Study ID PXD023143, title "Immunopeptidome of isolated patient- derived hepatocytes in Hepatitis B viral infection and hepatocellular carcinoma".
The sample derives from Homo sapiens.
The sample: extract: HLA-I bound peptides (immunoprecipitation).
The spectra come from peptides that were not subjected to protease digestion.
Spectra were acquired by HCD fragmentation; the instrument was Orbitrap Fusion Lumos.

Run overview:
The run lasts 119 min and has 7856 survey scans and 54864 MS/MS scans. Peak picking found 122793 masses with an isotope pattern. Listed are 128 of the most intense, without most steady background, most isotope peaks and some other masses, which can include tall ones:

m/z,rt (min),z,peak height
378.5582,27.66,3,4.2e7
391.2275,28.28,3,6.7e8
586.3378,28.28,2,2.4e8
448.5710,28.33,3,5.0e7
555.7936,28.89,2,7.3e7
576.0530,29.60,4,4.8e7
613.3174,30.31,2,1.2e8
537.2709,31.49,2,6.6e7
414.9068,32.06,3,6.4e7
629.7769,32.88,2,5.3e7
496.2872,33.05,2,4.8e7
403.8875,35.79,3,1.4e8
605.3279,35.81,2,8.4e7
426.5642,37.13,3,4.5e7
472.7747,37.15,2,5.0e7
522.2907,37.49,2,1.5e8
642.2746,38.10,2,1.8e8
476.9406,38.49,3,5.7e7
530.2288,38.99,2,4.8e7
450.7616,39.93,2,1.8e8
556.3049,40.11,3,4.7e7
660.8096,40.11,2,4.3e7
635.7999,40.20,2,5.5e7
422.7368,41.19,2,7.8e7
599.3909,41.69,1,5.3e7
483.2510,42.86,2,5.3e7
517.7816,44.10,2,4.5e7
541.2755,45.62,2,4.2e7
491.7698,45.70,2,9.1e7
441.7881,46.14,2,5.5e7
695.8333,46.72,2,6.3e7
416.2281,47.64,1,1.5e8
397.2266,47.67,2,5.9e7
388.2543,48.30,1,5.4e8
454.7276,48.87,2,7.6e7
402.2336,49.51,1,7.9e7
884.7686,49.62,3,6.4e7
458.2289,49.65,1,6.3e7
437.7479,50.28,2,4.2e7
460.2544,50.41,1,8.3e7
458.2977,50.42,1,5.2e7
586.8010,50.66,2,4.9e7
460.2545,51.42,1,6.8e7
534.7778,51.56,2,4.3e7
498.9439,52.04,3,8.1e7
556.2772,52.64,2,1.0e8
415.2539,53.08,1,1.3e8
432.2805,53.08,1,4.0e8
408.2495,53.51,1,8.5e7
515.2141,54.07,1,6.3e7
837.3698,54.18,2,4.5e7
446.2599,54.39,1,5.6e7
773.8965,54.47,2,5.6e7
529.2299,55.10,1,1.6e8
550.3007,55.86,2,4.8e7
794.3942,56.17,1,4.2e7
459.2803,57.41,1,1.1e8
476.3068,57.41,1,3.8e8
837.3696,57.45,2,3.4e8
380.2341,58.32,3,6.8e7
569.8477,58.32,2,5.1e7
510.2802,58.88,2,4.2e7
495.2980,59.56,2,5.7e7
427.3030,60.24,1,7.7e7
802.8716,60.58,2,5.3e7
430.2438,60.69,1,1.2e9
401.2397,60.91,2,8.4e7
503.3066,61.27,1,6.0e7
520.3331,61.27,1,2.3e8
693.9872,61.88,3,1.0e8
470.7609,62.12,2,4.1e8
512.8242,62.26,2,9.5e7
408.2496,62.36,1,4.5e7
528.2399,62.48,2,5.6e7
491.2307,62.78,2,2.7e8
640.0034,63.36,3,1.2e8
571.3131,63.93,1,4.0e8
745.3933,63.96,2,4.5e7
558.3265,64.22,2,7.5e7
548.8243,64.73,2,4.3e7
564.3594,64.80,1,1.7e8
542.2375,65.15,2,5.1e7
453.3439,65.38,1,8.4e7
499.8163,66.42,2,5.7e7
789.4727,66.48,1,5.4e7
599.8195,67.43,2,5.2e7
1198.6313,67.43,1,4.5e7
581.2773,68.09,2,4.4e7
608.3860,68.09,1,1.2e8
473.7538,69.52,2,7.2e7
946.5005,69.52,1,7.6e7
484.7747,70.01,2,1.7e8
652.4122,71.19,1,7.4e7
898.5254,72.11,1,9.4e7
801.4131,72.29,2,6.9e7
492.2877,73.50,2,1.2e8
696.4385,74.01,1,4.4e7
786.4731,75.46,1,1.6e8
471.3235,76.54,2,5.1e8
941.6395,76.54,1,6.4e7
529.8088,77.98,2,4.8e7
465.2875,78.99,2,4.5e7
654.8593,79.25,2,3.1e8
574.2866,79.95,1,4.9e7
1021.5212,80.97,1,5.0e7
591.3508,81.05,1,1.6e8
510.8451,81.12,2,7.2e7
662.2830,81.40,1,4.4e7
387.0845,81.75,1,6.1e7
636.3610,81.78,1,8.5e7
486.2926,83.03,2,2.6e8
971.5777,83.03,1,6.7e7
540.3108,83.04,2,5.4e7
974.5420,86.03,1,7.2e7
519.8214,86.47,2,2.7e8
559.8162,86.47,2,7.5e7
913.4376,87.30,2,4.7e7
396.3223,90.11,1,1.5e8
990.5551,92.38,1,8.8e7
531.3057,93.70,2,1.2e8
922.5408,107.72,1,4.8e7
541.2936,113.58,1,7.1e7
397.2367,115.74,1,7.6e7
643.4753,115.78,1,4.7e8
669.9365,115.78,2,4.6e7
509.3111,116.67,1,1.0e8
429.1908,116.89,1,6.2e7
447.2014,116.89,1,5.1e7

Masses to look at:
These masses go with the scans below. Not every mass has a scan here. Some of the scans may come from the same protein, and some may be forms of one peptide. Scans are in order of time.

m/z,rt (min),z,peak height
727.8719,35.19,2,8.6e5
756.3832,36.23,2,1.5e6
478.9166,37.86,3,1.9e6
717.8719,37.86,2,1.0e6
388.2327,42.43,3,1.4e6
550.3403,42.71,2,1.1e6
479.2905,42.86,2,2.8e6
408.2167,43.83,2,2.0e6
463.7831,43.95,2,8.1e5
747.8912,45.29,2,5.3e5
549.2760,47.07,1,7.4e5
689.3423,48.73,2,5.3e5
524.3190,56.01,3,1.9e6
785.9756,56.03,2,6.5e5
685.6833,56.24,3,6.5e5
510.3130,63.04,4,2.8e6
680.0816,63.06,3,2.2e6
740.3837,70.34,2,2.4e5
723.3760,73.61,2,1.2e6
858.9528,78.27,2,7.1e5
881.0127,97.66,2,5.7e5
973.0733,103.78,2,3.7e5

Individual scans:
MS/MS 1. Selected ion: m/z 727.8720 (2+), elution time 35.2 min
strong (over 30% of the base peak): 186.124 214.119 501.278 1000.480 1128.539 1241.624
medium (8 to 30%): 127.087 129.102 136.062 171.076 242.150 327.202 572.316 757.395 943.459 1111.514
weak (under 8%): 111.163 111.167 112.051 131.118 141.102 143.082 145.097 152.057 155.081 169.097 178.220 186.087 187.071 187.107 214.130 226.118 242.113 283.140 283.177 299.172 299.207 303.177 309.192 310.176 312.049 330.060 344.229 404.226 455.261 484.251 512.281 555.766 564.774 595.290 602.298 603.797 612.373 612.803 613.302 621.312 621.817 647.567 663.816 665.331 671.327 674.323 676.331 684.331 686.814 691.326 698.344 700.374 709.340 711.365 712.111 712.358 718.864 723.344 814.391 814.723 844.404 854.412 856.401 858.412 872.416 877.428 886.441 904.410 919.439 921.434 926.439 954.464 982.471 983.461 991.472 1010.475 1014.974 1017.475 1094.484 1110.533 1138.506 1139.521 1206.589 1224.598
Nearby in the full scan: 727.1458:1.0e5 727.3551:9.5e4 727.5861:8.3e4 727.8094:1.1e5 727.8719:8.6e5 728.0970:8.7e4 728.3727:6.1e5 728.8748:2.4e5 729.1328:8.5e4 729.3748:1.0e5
Fragment assignments:
* 303.177 = y2 +RQ
* 404.226 = y3 +T
* 501.278 = y4 +P
* 572.316 = y5 +A
* 700.374 = y6 +Q
* 757.395 = y7 +G
* 886.441 = y8 +E
* 943.459 = y9 +G
* 1000.480 = y10 +G
* 1128.539 = y11 +Q
* 564.774 = y11++
* 1241.624 = y12 +L
* 621.312 = y12++
* 214.119 = b2 +NV
* 327.202 = b3 +L
* 455.261 = b4 +Q
* 512.281 = b5 +G
* 698.344 = b7 +GE
* 954.464 = b10 +GQA
* 484.251 = y4-NH3
* 926.439 = y9-NH3
* 982.471 = y10-H2O
* 983.461 = y10-NH3
* 1110.533 = y11-H2O
* 1111.514 = y11-NH3
* 555.766 = y11-H2O++
* 1224.598 = y12-NH3
* 612.803 = y12-NH3++
* 309.192 = b3-H2O
* 310.176 = b3-NH3
* 186.124 = a2
* 299.207 = a3
* 718.864 = precursor-H2O++
* 141.102 = int. AP-CO
* 169.097 = int. AP
* 186.087 = int. QG
* 187.071 = int. GE
* 242.150 = int. LQ
* 299.172 = int. LQG
* 613.302 = y12-NH3++ M+1
* 621.817 = y12++ M+1
Shortlist:
1. NVLQGGEGQAPTRQ (0.99)

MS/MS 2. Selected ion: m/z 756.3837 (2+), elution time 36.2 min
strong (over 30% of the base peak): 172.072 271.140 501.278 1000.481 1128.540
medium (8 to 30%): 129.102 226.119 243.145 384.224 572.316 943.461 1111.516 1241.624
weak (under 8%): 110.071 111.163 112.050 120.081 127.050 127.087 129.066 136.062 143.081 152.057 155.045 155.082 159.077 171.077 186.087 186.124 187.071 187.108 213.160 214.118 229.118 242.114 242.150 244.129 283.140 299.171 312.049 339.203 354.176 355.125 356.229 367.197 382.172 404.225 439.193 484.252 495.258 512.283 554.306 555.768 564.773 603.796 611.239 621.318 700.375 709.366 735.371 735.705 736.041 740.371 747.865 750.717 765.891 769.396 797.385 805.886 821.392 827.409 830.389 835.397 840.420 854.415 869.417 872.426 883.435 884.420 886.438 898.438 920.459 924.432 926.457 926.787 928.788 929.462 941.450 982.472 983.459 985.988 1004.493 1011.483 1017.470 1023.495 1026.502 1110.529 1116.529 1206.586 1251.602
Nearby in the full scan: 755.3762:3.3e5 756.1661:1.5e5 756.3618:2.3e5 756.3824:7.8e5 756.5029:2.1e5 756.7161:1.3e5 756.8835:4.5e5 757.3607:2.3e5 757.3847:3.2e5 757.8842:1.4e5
Against scan 1, the neutral mass is about 57.02 Da heavier. The peaks in common include scan 1's y6, y8, y9, y10, y11, y11++, y12 and y12++. Moved by the same mass: scan 1's b2 to 271.140 (b3 here), b3 to 384.224 (b4 here), b4 to 512.283 (b5 here), b10 to 1011.483 (b11 here).
Fragment assignments:
* 404.225 = y3 +TRQ
* 501.278 = y4 +P
* 572.316 = y5 +A
* 700.375 = y6 +Q
* 886.438 = y8 +EG
* 943.461 = y9 +G
* 1000.481 = y10 +G
* 1128.540 = y11 +Q
* 564.773 = y11++
* 1241.624 = y12 +L
* 621.318 = y12++
* 172.072 = b2 +GN
* 271.140 = b3 +V
* 384.224 = b4 +L
* 512.283 = b5 +Q
* 1011.483 = b11
* 129.066 = y1-H2O
* 484.252 = y4-NH3
* 554.306 = y5-H2O
* 740.371 = y7-NH3
* 869.417 = y8-NH3
* 982.472 = y10-H2O
* 983.459 = y10-NH3
* 1110.529 = y11-H2O
* 1111.516 = y11-NH3
* 555.768 = y11-H2O++
* 155.045 = b2-NH3
* 367.197 = b4-NH3
* 495.258 = b5-NH3
* 243.145 = a3
* 356.229 = a4
* 747.865 = precursor-NH3++
* 159.077 = int. GE-CO
* 186.087 = int. QG
* 186.124 = int. NV-CO
* 187.071 = int. GE
* 213.160 = int. VL
* 214.118 = int. NV
* 242.150 = int. LQ
* 299.171 = int. LQG
* 354.176 = int. GQAP
Shortlist:
1. GNVLQGGEGQAPTRQ (0.99)

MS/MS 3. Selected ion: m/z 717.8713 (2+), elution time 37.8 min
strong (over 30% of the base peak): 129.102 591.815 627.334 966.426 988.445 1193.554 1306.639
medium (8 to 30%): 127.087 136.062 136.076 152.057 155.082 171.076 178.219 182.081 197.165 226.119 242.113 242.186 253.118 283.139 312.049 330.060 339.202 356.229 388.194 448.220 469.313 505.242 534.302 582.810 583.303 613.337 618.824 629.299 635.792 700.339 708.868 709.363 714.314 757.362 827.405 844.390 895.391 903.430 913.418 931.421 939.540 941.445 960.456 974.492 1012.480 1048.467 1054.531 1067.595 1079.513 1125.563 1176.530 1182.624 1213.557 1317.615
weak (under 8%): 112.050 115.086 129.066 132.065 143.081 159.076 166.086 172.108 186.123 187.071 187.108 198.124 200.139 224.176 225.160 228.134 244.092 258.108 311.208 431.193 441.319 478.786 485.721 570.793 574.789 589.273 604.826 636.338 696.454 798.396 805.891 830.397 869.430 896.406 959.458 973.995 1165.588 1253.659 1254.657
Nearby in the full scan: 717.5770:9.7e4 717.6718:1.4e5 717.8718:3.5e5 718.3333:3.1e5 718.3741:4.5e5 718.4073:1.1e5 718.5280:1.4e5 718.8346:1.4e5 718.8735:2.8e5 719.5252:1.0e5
Fragment assignments:
* 182.081 = y1 +Y
* 253.118 = y2 +A
* 895.391 = y7
* 966.426 = y8 +A
* 1079.513 = y9 +I
* 1193.554 = y10 +N
* 1306.639 = y11 +L
* 242.186 = b2 +KL
* 356.229 = b3 +N
* 469.313 = b4 +I
* 696.454 = b6 +AR
* 939.540 = b8 +NE
* 1067.595 = b9 +Q
* 534.302 = b9++
* 1182.624 = b10 +D
* 591.815 = b10++
* 1253.659 = b11 +A
* 627.334 = b11++
* 1176.530 = y10-NH3
* 224.176 = b2-H2O
* 225.160 = b2-NH3
* 339.202 = b3-NH3
* 1165.588 = b10-NH3
* 582.810 = b10-H2O++
* 583.303 = b10-NH3++
* 618.824 = b11-NH3++
* 441.319 = a4
* 708.868 = precursor-H2O++
* 709.363 = precursor-NH3++
* 159.076 = int. DA-CO
* 187.071 = int. DA
* 200.139 = int. LN-CO
* 228.134 = int. LN
* 244.092 = int. NE
* 258.108 = int. EQ
* 136.076 = imm Y
* 1254.657 = b11 M+1
Shortlist:
1. KLNIARNEQDAY (0.99)

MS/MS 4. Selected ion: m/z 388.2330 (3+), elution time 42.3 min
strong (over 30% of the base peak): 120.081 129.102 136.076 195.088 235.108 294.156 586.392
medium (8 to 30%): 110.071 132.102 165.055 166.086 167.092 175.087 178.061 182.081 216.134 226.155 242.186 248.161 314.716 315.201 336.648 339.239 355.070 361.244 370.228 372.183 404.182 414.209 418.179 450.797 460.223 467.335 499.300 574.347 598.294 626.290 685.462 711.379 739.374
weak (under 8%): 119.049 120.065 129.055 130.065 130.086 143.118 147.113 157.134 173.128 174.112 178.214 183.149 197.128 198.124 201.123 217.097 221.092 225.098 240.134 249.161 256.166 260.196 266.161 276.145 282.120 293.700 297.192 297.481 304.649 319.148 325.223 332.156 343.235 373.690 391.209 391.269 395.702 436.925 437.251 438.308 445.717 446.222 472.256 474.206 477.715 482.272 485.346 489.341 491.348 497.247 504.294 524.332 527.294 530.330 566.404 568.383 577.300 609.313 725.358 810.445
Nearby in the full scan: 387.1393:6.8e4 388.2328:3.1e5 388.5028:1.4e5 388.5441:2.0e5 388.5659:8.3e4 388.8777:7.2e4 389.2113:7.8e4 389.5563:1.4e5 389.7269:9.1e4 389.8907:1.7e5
Fragment assignments:
* 120.065 = y1 +T
* 248.161 = y2 +K
* 361.244 = y3 +L
* 489.341 = y4 +K
* 586.392 = y5 +P
* 293.700 = y5++
* 685.462 = y6 +V
* 343.235 = y6++
* 450.797 = y8++ +SK
* 524.332 = y9++ +F
* 577.300 = b5
* 568.383 = y5-H2O
* 460.223 = b4-H2O
* 235.108 = a2
* 297.192 = int. SKV-H2O
* 315.201 = int. SKV
* 325.223 = int. KVP
* 339.239 = int. PKL
* 438.308 = int. VPKL
* 467.335 = int. PKLK
* 120.081 = imm F
Shortlist:
1. DFSKVPKLKT (0.99)

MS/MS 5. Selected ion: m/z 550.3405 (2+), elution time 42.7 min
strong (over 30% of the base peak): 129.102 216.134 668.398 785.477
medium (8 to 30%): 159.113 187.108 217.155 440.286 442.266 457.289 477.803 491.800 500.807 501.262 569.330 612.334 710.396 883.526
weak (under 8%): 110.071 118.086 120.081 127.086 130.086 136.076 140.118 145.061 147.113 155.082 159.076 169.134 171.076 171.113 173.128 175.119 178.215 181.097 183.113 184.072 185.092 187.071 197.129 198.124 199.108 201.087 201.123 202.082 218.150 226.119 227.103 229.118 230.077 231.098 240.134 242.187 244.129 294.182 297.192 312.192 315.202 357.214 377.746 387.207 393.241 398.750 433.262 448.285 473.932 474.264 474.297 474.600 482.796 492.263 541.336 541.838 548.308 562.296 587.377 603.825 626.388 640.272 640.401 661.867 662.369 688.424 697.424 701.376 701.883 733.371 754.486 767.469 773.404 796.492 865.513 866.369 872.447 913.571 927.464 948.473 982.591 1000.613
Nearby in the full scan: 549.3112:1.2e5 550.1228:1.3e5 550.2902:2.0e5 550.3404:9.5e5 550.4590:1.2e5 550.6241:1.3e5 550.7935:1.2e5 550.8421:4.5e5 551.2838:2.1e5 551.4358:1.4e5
Fragment assignments:
* 118.086 = y1 +V
* 217.155 = y2 +V
* 474.297 = y4 +KE
* 587.377 = y5 +L
* 688.424 = y6 +T
* 785.477 = y7 +P
* 393.241 = y7++
* 913.571 = y8 +K
* 457.289 = y8++
* 1000.613 = y9 +S
* 500.807 = y9++
* 187.108 = b2 +VS
* 315.202 = b3 +K
* 626.388 = b6 +PTL
* 754.486 = b7 +K
* 377.746 = b7++
* 883.526 = b8 +E
* 442.266 = b8++
* 982.591 = b9 +V
* 491.800 = b9++
* 767.469 = y7-H2O
* 448.285 = y8-H2O++
* 297.192 = b3-H2O
* 865.513 = b8-H2O
* 433.262 = b8-H2O++
* 482.796 = b9-H2O++
* 159.113 = a2
* 541.336 = precursor-H2O++
* 294.182 = int. PTL-H2O
* 312.192 = int. PTL
* 357.214 = int. KEV
* 440.286 = int. KPTL
* 569.330 = int. PTLKE
* 668.398 = int. PTLKEV
* 541.838 = precursor-H2O++ M+1
Shortlist:
1. VSKPTLKEVV (0.99)

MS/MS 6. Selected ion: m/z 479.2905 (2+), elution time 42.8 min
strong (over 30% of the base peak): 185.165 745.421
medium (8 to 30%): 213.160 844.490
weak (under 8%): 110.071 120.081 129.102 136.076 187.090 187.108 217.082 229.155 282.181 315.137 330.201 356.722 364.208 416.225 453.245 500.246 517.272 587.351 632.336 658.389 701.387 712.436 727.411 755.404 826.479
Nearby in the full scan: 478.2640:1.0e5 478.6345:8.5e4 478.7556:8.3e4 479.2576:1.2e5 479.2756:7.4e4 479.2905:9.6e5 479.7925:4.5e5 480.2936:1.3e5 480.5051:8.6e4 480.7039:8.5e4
Fragment assignments:
* 229.155 = y2 +PI
* 330.201 = y3 +T
* 587.351 = y5 +TR
* 658.389 = y6 +A
* 745.421 = y7 +S
* 844.490 = y8 +V
* 213.160 = b2 +IV
* 826.479 = b8
* 727.411 = y7-H2O
* 364.208 = y7-H2O++
* 282.181 = b3-H2O
* 185.165 = a2
* 187.108 = int. VS
* 416.225 = int. SATR
Shortlist:
1. IVSATRTPI (0.75)
2. IVSAAKAANI (0.20)

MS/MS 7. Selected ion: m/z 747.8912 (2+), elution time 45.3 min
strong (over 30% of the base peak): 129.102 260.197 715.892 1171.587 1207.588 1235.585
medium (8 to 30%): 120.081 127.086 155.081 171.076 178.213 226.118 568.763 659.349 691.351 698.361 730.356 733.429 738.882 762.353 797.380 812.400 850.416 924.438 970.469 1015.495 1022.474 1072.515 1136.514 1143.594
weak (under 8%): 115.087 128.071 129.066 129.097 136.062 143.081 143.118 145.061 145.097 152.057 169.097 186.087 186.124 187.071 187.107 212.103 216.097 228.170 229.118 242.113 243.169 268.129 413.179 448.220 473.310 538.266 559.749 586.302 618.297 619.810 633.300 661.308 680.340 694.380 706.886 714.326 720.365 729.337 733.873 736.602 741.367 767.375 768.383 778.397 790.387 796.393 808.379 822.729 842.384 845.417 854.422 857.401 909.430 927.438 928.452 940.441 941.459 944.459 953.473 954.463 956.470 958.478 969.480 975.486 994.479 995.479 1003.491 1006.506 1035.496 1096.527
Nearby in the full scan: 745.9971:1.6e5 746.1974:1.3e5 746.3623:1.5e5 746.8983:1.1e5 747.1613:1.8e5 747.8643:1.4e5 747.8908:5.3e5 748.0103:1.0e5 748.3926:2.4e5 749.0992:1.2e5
Fragment assignments:
* 260.197 = y2 +KL
* 473.310 = y5 +GGV
* 733.429 = y7 +PY
* 698.361 = y13++
* 661.308 = b6
* 762.353 = b7 +T
* 1022.474 = b9 +PY
* 1136.514 = b11 +GG
* 568.763 = b11++
* 1235.585 = b12 +V
* 618.297 = b12++
* 243.169 = y2-NH3
* 842.384 = b8-NH3
* 958.478 = b9-CH4SO
* 1015.495 = b10-CH4SO
* 1072.515 = b11-CH4SO
* 559.749 = b11-H2O++
* 1171.587 = b12-CH4SO
* 994.479 = a9
* 1207.588 = a12
* 715.892 = precursor-CH4SO++
* 738.882 = precursor-H2O++
* 995.479 = a9 M+1
Shortlist:
1. VM[+15.9949]NRGSTPYGGVKL (0.90)

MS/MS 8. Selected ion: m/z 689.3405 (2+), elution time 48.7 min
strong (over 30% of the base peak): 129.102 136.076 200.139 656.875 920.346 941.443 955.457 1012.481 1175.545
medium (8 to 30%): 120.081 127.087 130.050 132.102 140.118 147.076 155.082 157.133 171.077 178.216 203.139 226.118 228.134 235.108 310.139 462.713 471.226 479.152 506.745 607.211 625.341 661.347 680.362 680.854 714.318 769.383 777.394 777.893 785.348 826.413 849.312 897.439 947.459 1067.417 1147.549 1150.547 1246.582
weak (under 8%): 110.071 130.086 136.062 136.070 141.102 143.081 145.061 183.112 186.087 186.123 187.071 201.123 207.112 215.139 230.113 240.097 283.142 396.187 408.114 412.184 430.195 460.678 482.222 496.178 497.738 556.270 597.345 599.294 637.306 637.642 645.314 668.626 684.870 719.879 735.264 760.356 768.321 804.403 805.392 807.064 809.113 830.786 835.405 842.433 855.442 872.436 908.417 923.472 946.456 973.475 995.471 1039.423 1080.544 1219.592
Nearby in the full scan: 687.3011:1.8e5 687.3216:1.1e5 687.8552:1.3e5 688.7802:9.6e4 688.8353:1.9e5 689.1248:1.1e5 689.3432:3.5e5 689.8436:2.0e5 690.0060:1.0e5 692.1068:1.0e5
Fragment assignments:
* 132.102 = y1 +I
* 203.139 = y2 +A
* 1150.547 = y10
* 228.134 = b2 +NI
* 826.413 = b7
* 941.443 = b8 +D
* 471.226 = b8++
* 1012.481 = b9 +A
* 506.745 = b9++
* 1175.545 = b10 +Y
* 1246.582 = b11 +A
* 462.713 = b8-NH3++
* 497.738 = b9-H2O++
* 200.139 = a2
* 1147.549 = a10
* 136.076 = imm Y
Shortlist:
1. NIARNEQDAYAI (0.98)

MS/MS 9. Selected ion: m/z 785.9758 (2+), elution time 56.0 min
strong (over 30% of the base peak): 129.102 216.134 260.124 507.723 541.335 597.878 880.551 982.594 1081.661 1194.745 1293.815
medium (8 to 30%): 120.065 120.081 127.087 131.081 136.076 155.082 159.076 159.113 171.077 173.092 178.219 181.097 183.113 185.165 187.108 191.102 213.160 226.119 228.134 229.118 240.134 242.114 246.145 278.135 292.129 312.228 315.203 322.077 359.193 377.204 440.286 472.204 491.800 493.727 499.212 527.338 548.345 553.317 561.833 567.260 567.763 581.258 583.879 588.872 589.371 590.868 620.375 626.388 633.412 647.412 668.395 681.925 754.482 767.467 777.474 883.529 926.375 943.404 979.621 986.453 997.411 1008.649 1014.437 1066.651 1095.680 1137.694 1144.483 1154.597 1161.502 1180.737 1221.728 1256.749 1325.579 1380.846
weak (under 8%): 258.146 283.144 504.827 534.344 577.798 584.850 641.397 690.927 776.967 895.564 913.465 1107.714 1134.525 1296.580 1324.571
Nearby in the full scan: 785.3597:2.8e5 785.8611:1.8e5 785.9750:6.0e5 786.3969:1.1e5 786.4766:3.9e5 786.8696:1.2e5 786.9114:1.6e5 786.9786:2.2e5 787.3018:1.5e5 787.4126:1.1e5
Relative to scan 5, this peptide measures about 471.27 Da heavier. Shared peaks include scan 5's b2, b3, b6, b7, b8, b9 and b9++. Moved by the same mass: scan 5's y7 to 1256.749 (y12 here).
Fragment assignments:
* 120.065 = y1 +T
* 191.102 = y2 +A
* 278.135 = y3 +S
* 377.204 = y4 +V
* 1256.749 = y12
* 187.108 = b2 +VS
* 315.203 = b3 +K
* 626.388 = b6 +PTL
* 754.482 = b7 +K
* 883.529 = b8 +E
* 982.594 = b9 +V
* 491.800 = b9++
* 1081.661 = b10 +V
* 541.335 = b10++
* 1194.745 = b11 +I
* 597.878 = b11++
* 1293.815 = b12 +V
* 647.412 = b12++
* 1380.846 = b13 +S
* 690.927 = b13++
* 173.092 = y2-H2O
* 260.124 = y3-H2O
* 359.193 = y4-H2O
* 588.872 = b11-H2O++
* 681.925 = b13-H2O++
* 159.113 = a2
* 776.967 = precursor-H2O++
* 240.134 = int. VSA-H2O
* 258.146 = int. VSA
* 312.228 = int. VVI
* 440.286 = int. KPTL
* 668.395 = int. PTLKEV
* 589.371 = b11-H2O++ M+1
* 777.474 = precursor-H2O++ M+1
Shortlist:
1. VSKPTLKEVVIVSAT (0.99)

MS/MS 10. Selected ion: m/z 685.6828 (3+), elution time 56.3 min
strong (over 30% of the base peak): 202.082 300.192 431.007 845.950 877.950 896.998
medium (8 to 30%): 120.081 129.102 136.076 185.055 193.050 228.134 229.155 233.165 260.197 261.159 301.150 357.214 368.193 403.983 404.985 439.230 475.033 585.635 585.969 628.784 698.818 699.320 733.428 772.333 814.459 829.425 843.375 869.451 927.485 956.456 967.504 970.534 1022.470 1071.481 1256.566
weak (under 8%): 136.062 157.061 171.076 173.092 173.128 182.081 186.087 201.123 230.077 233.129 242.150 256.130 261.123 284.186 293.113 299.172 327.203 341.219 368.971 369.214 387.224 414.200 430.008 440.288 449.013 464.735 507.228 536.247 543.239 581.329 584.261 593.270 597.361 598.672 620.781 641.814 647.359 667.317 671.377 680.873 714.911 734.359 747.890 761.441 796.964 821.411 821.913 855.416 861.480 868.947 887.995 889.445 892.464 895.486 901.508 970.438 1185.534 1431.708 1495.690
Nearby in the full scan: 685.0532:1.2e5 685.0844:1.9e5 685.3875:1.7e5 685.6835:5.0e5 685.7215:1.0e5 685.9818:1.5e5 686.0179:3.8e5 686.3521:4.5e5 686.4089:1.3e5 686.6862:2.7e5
Fragment assignments:
* 260.197 = y2 +KL
* 733.428 = y7
* 747.890 = y14++
* 829.425 = y15++ +Y
* 877.950 = y16++ +P
* 585.635 = y16+++
* 927.485 = y17++ +V
* 202.082 = b2 +SN
* 301.150 = b3 +V
* 845.950 = y16-CH4SO++
* 868.947 = y16-H2O++
* 895.486 = y17-CH4SO++
* 185.055 = b2-NH3
* 507.228 = int. PYVM[+15.9949]
* 136.076 = imm Y
* 869.451 = y16-H2O++ M+1
Shortlist:
1. SNVPYVM[+15.9949]NRGSTPYGGVKL (0.90)

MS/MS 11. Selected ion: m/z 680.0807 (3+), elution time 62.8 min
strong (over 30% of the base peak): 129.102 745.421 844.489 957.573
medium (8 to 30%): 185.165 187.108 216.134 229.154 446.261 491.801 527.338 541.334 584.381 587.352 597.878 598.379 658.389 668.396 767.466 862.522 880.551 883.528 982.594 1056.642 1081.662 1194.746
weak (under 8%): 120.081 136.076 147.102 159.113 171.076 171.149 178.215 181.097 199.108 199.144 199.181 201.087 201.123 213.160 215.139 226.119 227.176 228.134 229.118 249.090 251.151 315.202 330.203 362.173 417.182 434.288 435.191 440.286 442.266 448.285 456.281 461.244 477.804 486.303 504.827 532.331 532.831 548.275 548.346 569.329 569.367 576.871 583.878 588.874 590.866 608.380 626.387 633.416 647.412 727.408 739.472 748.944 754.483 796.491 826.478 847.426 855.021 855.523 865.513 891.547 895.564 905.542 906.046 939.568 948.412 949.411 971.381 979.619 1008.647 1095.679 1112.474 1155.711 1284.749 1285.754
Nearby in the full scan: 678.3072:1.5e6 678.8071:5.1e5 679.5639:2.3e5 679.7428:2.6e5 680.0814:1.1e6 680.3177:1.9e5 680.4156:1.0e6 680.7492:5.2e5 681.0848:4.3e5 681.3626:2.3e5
Relative to scan 9, the neutral mass is about 467.28 Da heavier. The peaks in common include that scan's b8, b9, b9++, b10, b10++, b11, b11++ and b12++. Shifted by that mass: that scan's y1 to 587.352 (y5 here), y2 to 658.389 (y6 here), y3 to 745.421 (y7 here), y4 to 844.489 (y8 here).
Fragment assignments:
* 229.154 = y2 +PI
* 330.203 = y3 +T
* 486.303 = y4 +R
* 587.352 = y5 +T
* 658.389 = y6 +A
* 745.421 = y7 +S
* 844.489 = y8 +V
* 957.573 = y9 +I
* 1056.642 = y10 +V
* 1155.711 = y11 +V
* 1284.749 = y12 +E
* 862.522 = y16++
* 187.108 = b2 +VS
* 315.202 = b3 +K
* 626.387 = b6 +PTL
* 754.483 = b7 +K
* 883.528 = b8 +E
* 442.266 = b8++
* 982.594 = b9 +V
* 491.801 = b9++
* 1081.662 = b10 +V
* 541.334 = b10++
* 1194.746 = b11 +I
* 597.878 = b11++
* 647.412 = b12++ +V
* 855.021 = b16++
* 905.542 = b17++ +T
* 727.408 = y7-H2O
* 826.478 = y8-H2O
* 939.568 = y9-H2O
* 608.380 = b6-H2O
* 865.513 = b8-H2O
* 532.331 = b10-H2O++
* 588.874 = b11-H2O++
* 159.113 = a2
* 171.149 = int. VV-CO
* 181.097 = int. PT-H2O
* 185.165 = int. VI-CO
* 199.108 = int. PT
* 199.144 = int. VV
* 201.123 = int. EV-CO
* 213.160 = int. VI
* 215.139 = int. TL
* 216.134 = int. SK
* 229.118 = int. EV
* 440.286 = int. KPTL
* 456.281 = int. KEVV
* 569.329 = int. PTLKE
* 668.396 = int. PTLKEV
* 532.831 = b10-H2O++ M+1
* 598.379 = b11++ M+1
* 855.523 = b16++ M+1
* 906.046 = b17++ M+1
* 1285.754 = y12 M+1
Shortlist:
1. VSKPTLKEVVIVSATRTPI (0.99)

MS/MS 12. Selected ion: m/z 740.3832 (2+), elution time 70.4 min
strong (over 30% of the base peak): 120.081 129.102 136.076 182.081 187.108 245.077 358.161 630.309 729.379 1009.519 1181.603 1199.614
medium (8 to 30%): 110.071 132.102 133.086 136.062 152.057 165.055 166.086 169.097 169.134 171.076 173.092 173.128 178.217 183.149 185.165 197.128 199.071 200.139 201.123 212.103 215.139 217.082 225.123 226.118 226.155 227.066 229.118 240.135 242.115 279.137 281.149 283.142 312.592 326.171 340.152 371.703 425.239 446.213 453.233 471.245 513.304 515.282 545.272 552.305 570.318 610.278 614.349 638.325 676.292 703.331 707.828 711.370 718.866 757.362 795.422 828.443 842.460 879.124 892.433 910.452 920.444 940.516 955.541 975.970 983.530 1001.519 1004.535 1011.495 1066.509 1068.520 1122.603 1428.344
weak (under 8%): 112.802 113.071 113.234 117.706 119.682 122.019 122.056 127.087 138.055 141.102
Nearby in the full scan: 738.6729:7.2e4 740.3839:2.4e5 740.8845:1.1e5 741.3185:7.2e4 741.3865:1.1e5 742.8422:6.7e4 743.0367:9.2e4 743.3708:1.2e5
Fragment assignments:
* 182.081 = y1 +Y
* 281.149 = y2 +V
* 910.452 = y8
* 1009.519 = y9 +V
* 1122.603 = y10 +I
* 245.077 = b2 +ED
* 358.161 = b3 +L
* 471.245 = b4 +I
* 570.318 = b5 +V
* 1199.614 = b11
* 892.433 = y8-H2O
* 227.066 = b2-H2O
* 340.152 = b3-H2O
* 453.233 = b4-H2O
* 552.305 = b5-H2O
* 795.422 = b7-H2O
* 1181.603 = b11-H2O
* 217.082 = a2
* 136.076 = imm Y
Shortlist:
1. EDLIVKDGLTDVY (0.99)

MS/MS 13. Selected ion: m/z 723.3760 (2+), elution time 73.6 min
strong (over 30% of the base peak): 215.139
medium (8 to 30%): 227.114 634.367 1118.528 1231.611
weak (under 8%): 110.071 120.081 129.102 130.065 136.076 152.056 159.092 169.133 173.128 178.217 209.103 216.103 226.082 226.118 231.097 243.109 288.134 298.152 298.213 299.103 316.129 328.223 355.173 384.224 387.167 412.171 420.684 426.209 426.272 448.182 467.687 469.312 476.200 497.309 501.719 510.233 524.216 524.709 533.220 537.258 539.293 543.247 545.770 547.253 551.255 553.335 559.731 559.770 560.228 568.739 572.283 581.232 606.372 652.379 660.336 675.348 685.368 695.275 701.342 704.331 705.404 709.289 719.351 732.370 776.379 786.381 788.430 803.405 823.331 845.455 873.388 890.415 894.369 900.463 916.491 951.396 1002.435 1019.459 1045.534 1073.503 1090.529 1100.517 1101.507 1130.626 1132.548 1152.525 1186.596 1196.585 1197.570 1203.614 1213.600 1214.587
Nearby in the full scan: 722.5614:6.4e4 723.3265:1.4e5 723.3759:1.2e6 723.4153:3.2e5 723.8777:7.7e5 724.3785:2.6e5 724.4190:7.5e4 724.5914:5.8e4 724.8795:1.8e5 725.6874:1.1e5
Fragment assignments:
* 215.139 = y2 +PV
* 328.223 = y3 +I
* 1130.626 = y11
* 316.129 = b2 +WE
* 387.167 = b3 +A
* 572.283 = b5 +GK
* 719.351 = b6 +F
* 776.379 = b7 +G
* 890.415 = b8 +N
* 1019.459 = b9 +E
* 510.233 = b9++
* 1118.528 = b10 +V
* 559.770 = b10++
* 1231.611 = b11 +I
* 701.342 = b6-H2O
* 873.388 = b8-NH3
* 1002.435 = b9-NH3
* 501.719 = b9-NH3++
* 1100.517 = b10-H2O
* 1101.507 = b10-NH3
* 551.255 = b10-NH3++
* 1213.600 = b11-H2O
* 1214.587 = b11-NH3
* 288.134 = a2
* 1090.529 = a10
* 1203.614 = a11
* 448.182 = int. FGNE
* 120.081 = imm F
* 159.092 = imm W
Shortlist:
1. WEAGKFGNEVIPV (0.99)
Looks chimeric with: ALLAGAHA, 1+, precursor 723.42. Ions: y2 227.114, y3 298.152, b3 298.213, y4 355.173, y5 426.209, b5 426.272, b6 497.309, y6 539.293, b7 634.367, y7 652.379

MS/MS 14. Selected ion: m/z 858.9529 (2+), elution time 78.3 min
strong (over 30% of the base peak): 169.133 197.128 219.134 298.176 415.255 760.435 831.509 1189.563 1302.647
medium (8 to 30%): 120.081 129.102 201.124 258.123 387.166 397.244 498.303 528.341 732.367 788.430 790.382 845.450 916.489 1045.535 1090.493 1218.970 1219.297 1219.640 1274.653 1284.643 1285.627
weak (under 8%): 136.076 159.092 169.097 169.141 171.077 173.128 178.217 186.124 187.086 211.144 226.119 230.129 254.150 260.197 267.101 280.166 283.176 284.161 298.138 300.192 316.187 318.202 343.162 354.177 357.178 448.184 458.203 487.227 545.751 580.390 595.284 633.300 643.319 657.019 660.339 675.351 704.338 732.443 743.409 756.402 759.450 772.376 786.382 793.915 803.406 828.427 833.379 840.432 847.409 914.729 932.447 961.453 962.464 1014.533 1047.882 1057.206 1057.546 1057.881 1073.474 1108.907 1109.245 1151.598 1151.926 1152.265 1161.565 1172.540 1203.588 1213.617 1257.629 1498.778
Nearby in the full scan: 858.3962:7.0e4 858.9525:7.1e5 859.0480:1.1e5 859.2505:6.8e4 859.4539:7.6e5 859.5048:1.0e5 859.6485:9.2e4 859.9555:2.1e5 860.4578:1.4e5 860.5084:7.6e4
Fragment assignments:
* 219.134 = y2 +TV
* 318.202 = y3 +V
* 415.255 = y4 +P
* 528.341 = y5 +I
* 258.123 = b2 +AW
* 387.166 = b3 +E
* 458.203 = b4 +A
* 643.319 = b6 +GK
* 790.382 = b7 +F
* 847.409 = b8 +G
* 961.453 = b9 +N
* 1090.493 = b10 +E
* 545.751 = b10++
* 1189.563 = b11 +V
* 595.284 = b11++
* 1302.647 = b12 +I
* 1498.778 = b14 +PV
* 201.124 = y2-H2O
* 300.192 = y3-H2O
* 397.244 = y4-H2O
* 772.376 = b7-H2O
* 1073.474 = b10-NH3
* 1172.540 = b11-NH3
* 1284.643 = b12-H2O
* 1285.627 = b12-NH3
* 230.129 = a2
* 1161.565 = a11
* 1274.653 = a12
* 280.166 = int. PVT-H2O
* 298.176 = int. PVT
* 343.162 = int. NEV
* 448.184 = int. FGNE
* 120.081 = imm F
* 159.092 = imm W
* 962.464 = b9 M+1
Shortlist:
1. AWEAGKFGNEVIPVTV (0.99)

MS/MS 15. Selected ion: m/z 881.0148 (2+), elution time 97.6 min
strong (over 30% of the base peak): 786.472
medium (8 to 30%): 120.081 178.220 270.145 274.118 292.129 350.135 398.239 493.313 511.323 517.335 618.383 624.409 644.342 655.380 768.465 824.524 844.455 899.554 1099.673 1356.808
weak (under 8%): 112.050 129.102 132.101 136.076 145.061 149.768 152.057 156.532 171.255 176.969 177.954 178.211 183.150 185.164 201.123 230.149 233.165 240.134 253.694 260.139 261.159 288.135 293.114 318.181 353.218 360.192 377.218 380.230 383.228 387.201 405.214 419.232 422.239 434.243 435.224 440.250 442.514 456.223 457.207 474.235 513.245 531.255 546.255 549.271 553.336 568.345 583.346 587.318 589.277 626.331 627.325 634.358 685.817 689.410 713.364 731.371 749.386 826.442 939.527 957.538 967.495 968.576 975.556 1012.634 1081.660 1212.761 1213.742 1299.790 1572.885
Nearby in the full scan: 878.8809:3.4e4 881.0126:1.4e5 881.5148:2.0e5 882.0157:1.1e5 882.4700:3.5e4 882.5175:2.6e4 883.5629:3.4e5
Fragment assignments:
* 132.101 = y1 +I
* 517.335 = y5
* 618.383 = y6 +T
* 689.410 = y7 +A
* 786.472 = y8 +P
* 899.554 = y9 +L
* 1012.634 = y10 +L
* 1099.673 = y11 +S
* 1212.761 = y12 +L
* 1299.790 = y13 +S
* 1356.808 = y14 +G
* 145.061 = b2 +GS
* 292.129 = b3 +F
* 405.214 = b4 +L
* 549.271 = b6 +GS
* 749.386 = b8 +LS
* 975.556 = b10 +LL
* 201.123 = y2-H2O
* 768.465 = y8-H2O
* 1081.660 = y11-H2O
* 274.118 = b3-H2O
* 387.201 = b4-H2O
* 531.255 = b6-H2O
* 644.342 = b7-H2O
* 731.371 = b8-H2O
* 844.455 = b9-H2O
* 957.538 = b10-H2O
* 377.218 = a4
* 230.149 = int. TK
* 233.165 = int. FL-CO
* 261.159 = int. FL
* 270.145 = int. PAT
* 318.181 = int. FLG
* 383.228 = int. LPAT
* 398.239 = int. PATK
* 511.323 = int. PATKL
* 568.345 = int. PATKLG
* 120.081 = imm F
Shortlist:
1. GSFLGSLSLLPATKLGSI (0.99)

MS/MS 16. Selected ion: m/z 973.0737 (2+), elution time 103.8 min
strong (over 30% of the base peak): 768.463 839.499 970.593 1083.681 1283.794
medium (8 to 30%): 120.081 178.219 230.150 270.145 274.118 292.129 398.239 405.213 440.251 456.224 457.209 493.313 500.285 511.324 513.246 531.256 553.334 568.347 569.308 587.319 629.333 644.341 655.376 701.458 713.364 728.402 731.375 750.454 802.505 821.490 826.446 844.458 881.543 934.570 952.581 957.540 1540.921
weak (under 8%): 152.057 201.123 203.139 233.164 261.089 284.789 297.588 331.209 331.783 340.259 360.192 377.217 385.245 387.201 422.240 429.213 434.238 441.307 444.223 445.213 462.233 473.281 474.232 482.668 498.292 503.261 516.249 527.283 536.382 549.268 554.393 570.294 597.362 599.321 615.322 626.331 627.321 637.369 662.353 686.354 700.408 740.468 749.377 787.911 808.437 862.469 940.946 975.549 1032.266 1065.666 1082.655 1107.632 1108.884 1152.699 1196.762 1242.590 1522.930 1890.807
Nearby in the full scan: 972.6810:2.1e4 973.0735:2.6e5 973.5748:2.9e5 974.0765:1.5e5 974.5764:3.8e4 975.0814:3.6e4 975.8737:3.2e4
Compared with scan 15, the neutral mass is about 184.12 Da heavier. Recurring here: scan 15's b3, b4, b6, b8 and b10. Shifted by that mass: that scan's y5 to 701.458 (y7 here), y6 to 802.505 (y8 here), y8 to 970.593 (y10 here), y9 to 1083.681 (y11 here), y10 to 1196.762 (y12 here).
Fragment assignments:
* 203.139 = y2 +AI
* 701.458 = y7
* 802.505 = y8 +T
* 970.593 = y10 +PA
* 1083.681 = y11 +L
* 1196.762 = y12 +L
* 1283.794 = y13 +S
* 1540.921 = y16 +GSL
* 292.129 = b3 +GSF
* 405.213 = b4 +L
* 462.233 = b5 +G
* 549.268 = b6 +S
* 662.353 = b7 +L
* 749.377 = b8 +S
* 862.469 = b9 +L
* 975.549 = b10 +L
* 385.245 = y4-H2O
* 952.581 = y10-H2O
* 1065.666 = y11-H2O
* 1522.930 = y16-H2O
* 274.118 = b3-H2O
* 387.201 = b4-H2O
* 444.223 = b5-H2O
* 531.256 = b6-H2O
* 644.341 = b7-H2O
* 731.375 = b8-H2O
* 844.458 = b9-H2O
* 957.540 = b10-H2O
* 377.217 = a4
* 434.238 = a5
* 201.123 = int. SL
* 230.150 = int. TK
* 270.145 = int. PAT
* 398.239 = int. PATK
* 511.324 = int. PATKL
* 568.347 = int. PATKLG
* 120.081 = imm F
Shortlist:
1. GSFLGSLSLLPATKLGSIAI (0.99)

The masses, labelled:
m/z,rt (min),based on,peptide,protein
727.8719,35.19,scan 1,NVLQGGEGQAPTRQ,ACAT1
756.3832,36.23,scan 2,GNVLQGGEGQAPTRQ,ACAT1
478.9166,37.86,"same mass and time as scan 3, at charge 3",KLNIARNEQDAY,ACAT1
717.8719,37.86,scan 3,KLNIARNEQDAY,ACAT1
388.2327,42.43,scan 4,DFSKVPKLKT,ACAT1
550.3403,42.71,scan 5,VSKPTLKEVV,ACAT1
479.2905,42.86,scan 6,IVSATRTPI (uncertain),"ACAT1, if the peptide is right"
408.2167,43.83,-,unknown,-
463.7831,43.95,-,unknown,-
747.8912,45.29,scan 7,VM[+15.9949]NRGSTPYGGVKL,ACAT1
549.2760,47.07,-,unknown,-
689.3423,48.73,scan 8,NIARNEQDAYAI,ACAT1
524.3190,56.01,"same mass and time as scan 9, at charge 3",VSKPTLKEVVIVSAT,ACAT1
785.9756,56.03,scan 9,VSKPTLKEVVIVSAT,ACAT1
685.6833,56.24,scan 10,SNVPYVM[+15.9949]NRGSTPYGGVKL,ACAT1
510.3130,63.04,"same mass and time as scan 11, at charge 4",VSKPTLKEVVIVSATRTPI,ACAT1
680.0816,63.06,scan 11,VSKPTLKEVVIVSATRTPI,ACAT1
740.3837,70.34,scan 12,EDLIVKDGLTDVY,ACAT1
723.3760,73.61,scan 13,WEAGKFGNEVIPV,ACAT1
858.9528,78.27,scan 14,AWEAGKFGNEVIPVTV,ACAT1
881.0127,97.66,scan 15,GSFLGSLSLLPATKLGSI,ACAT1
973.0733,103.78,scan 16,GSFLGSLSLLPATKLGSIAI,ACAT1

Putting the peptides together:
- Scans 1, 2, 3, 4, 5, 7, 8, 9, 10, 11, 12, 13, 14, 15 and 16: 15 peptides of Acetyl-CoA acetyltransferase, mitochondrial (ACAT1, P24752). These scans cover residues 34-72, 92-106, 157-188, 203-216, 225-240 and 260-269 of its 427 residues. Scan 6 may belong here too.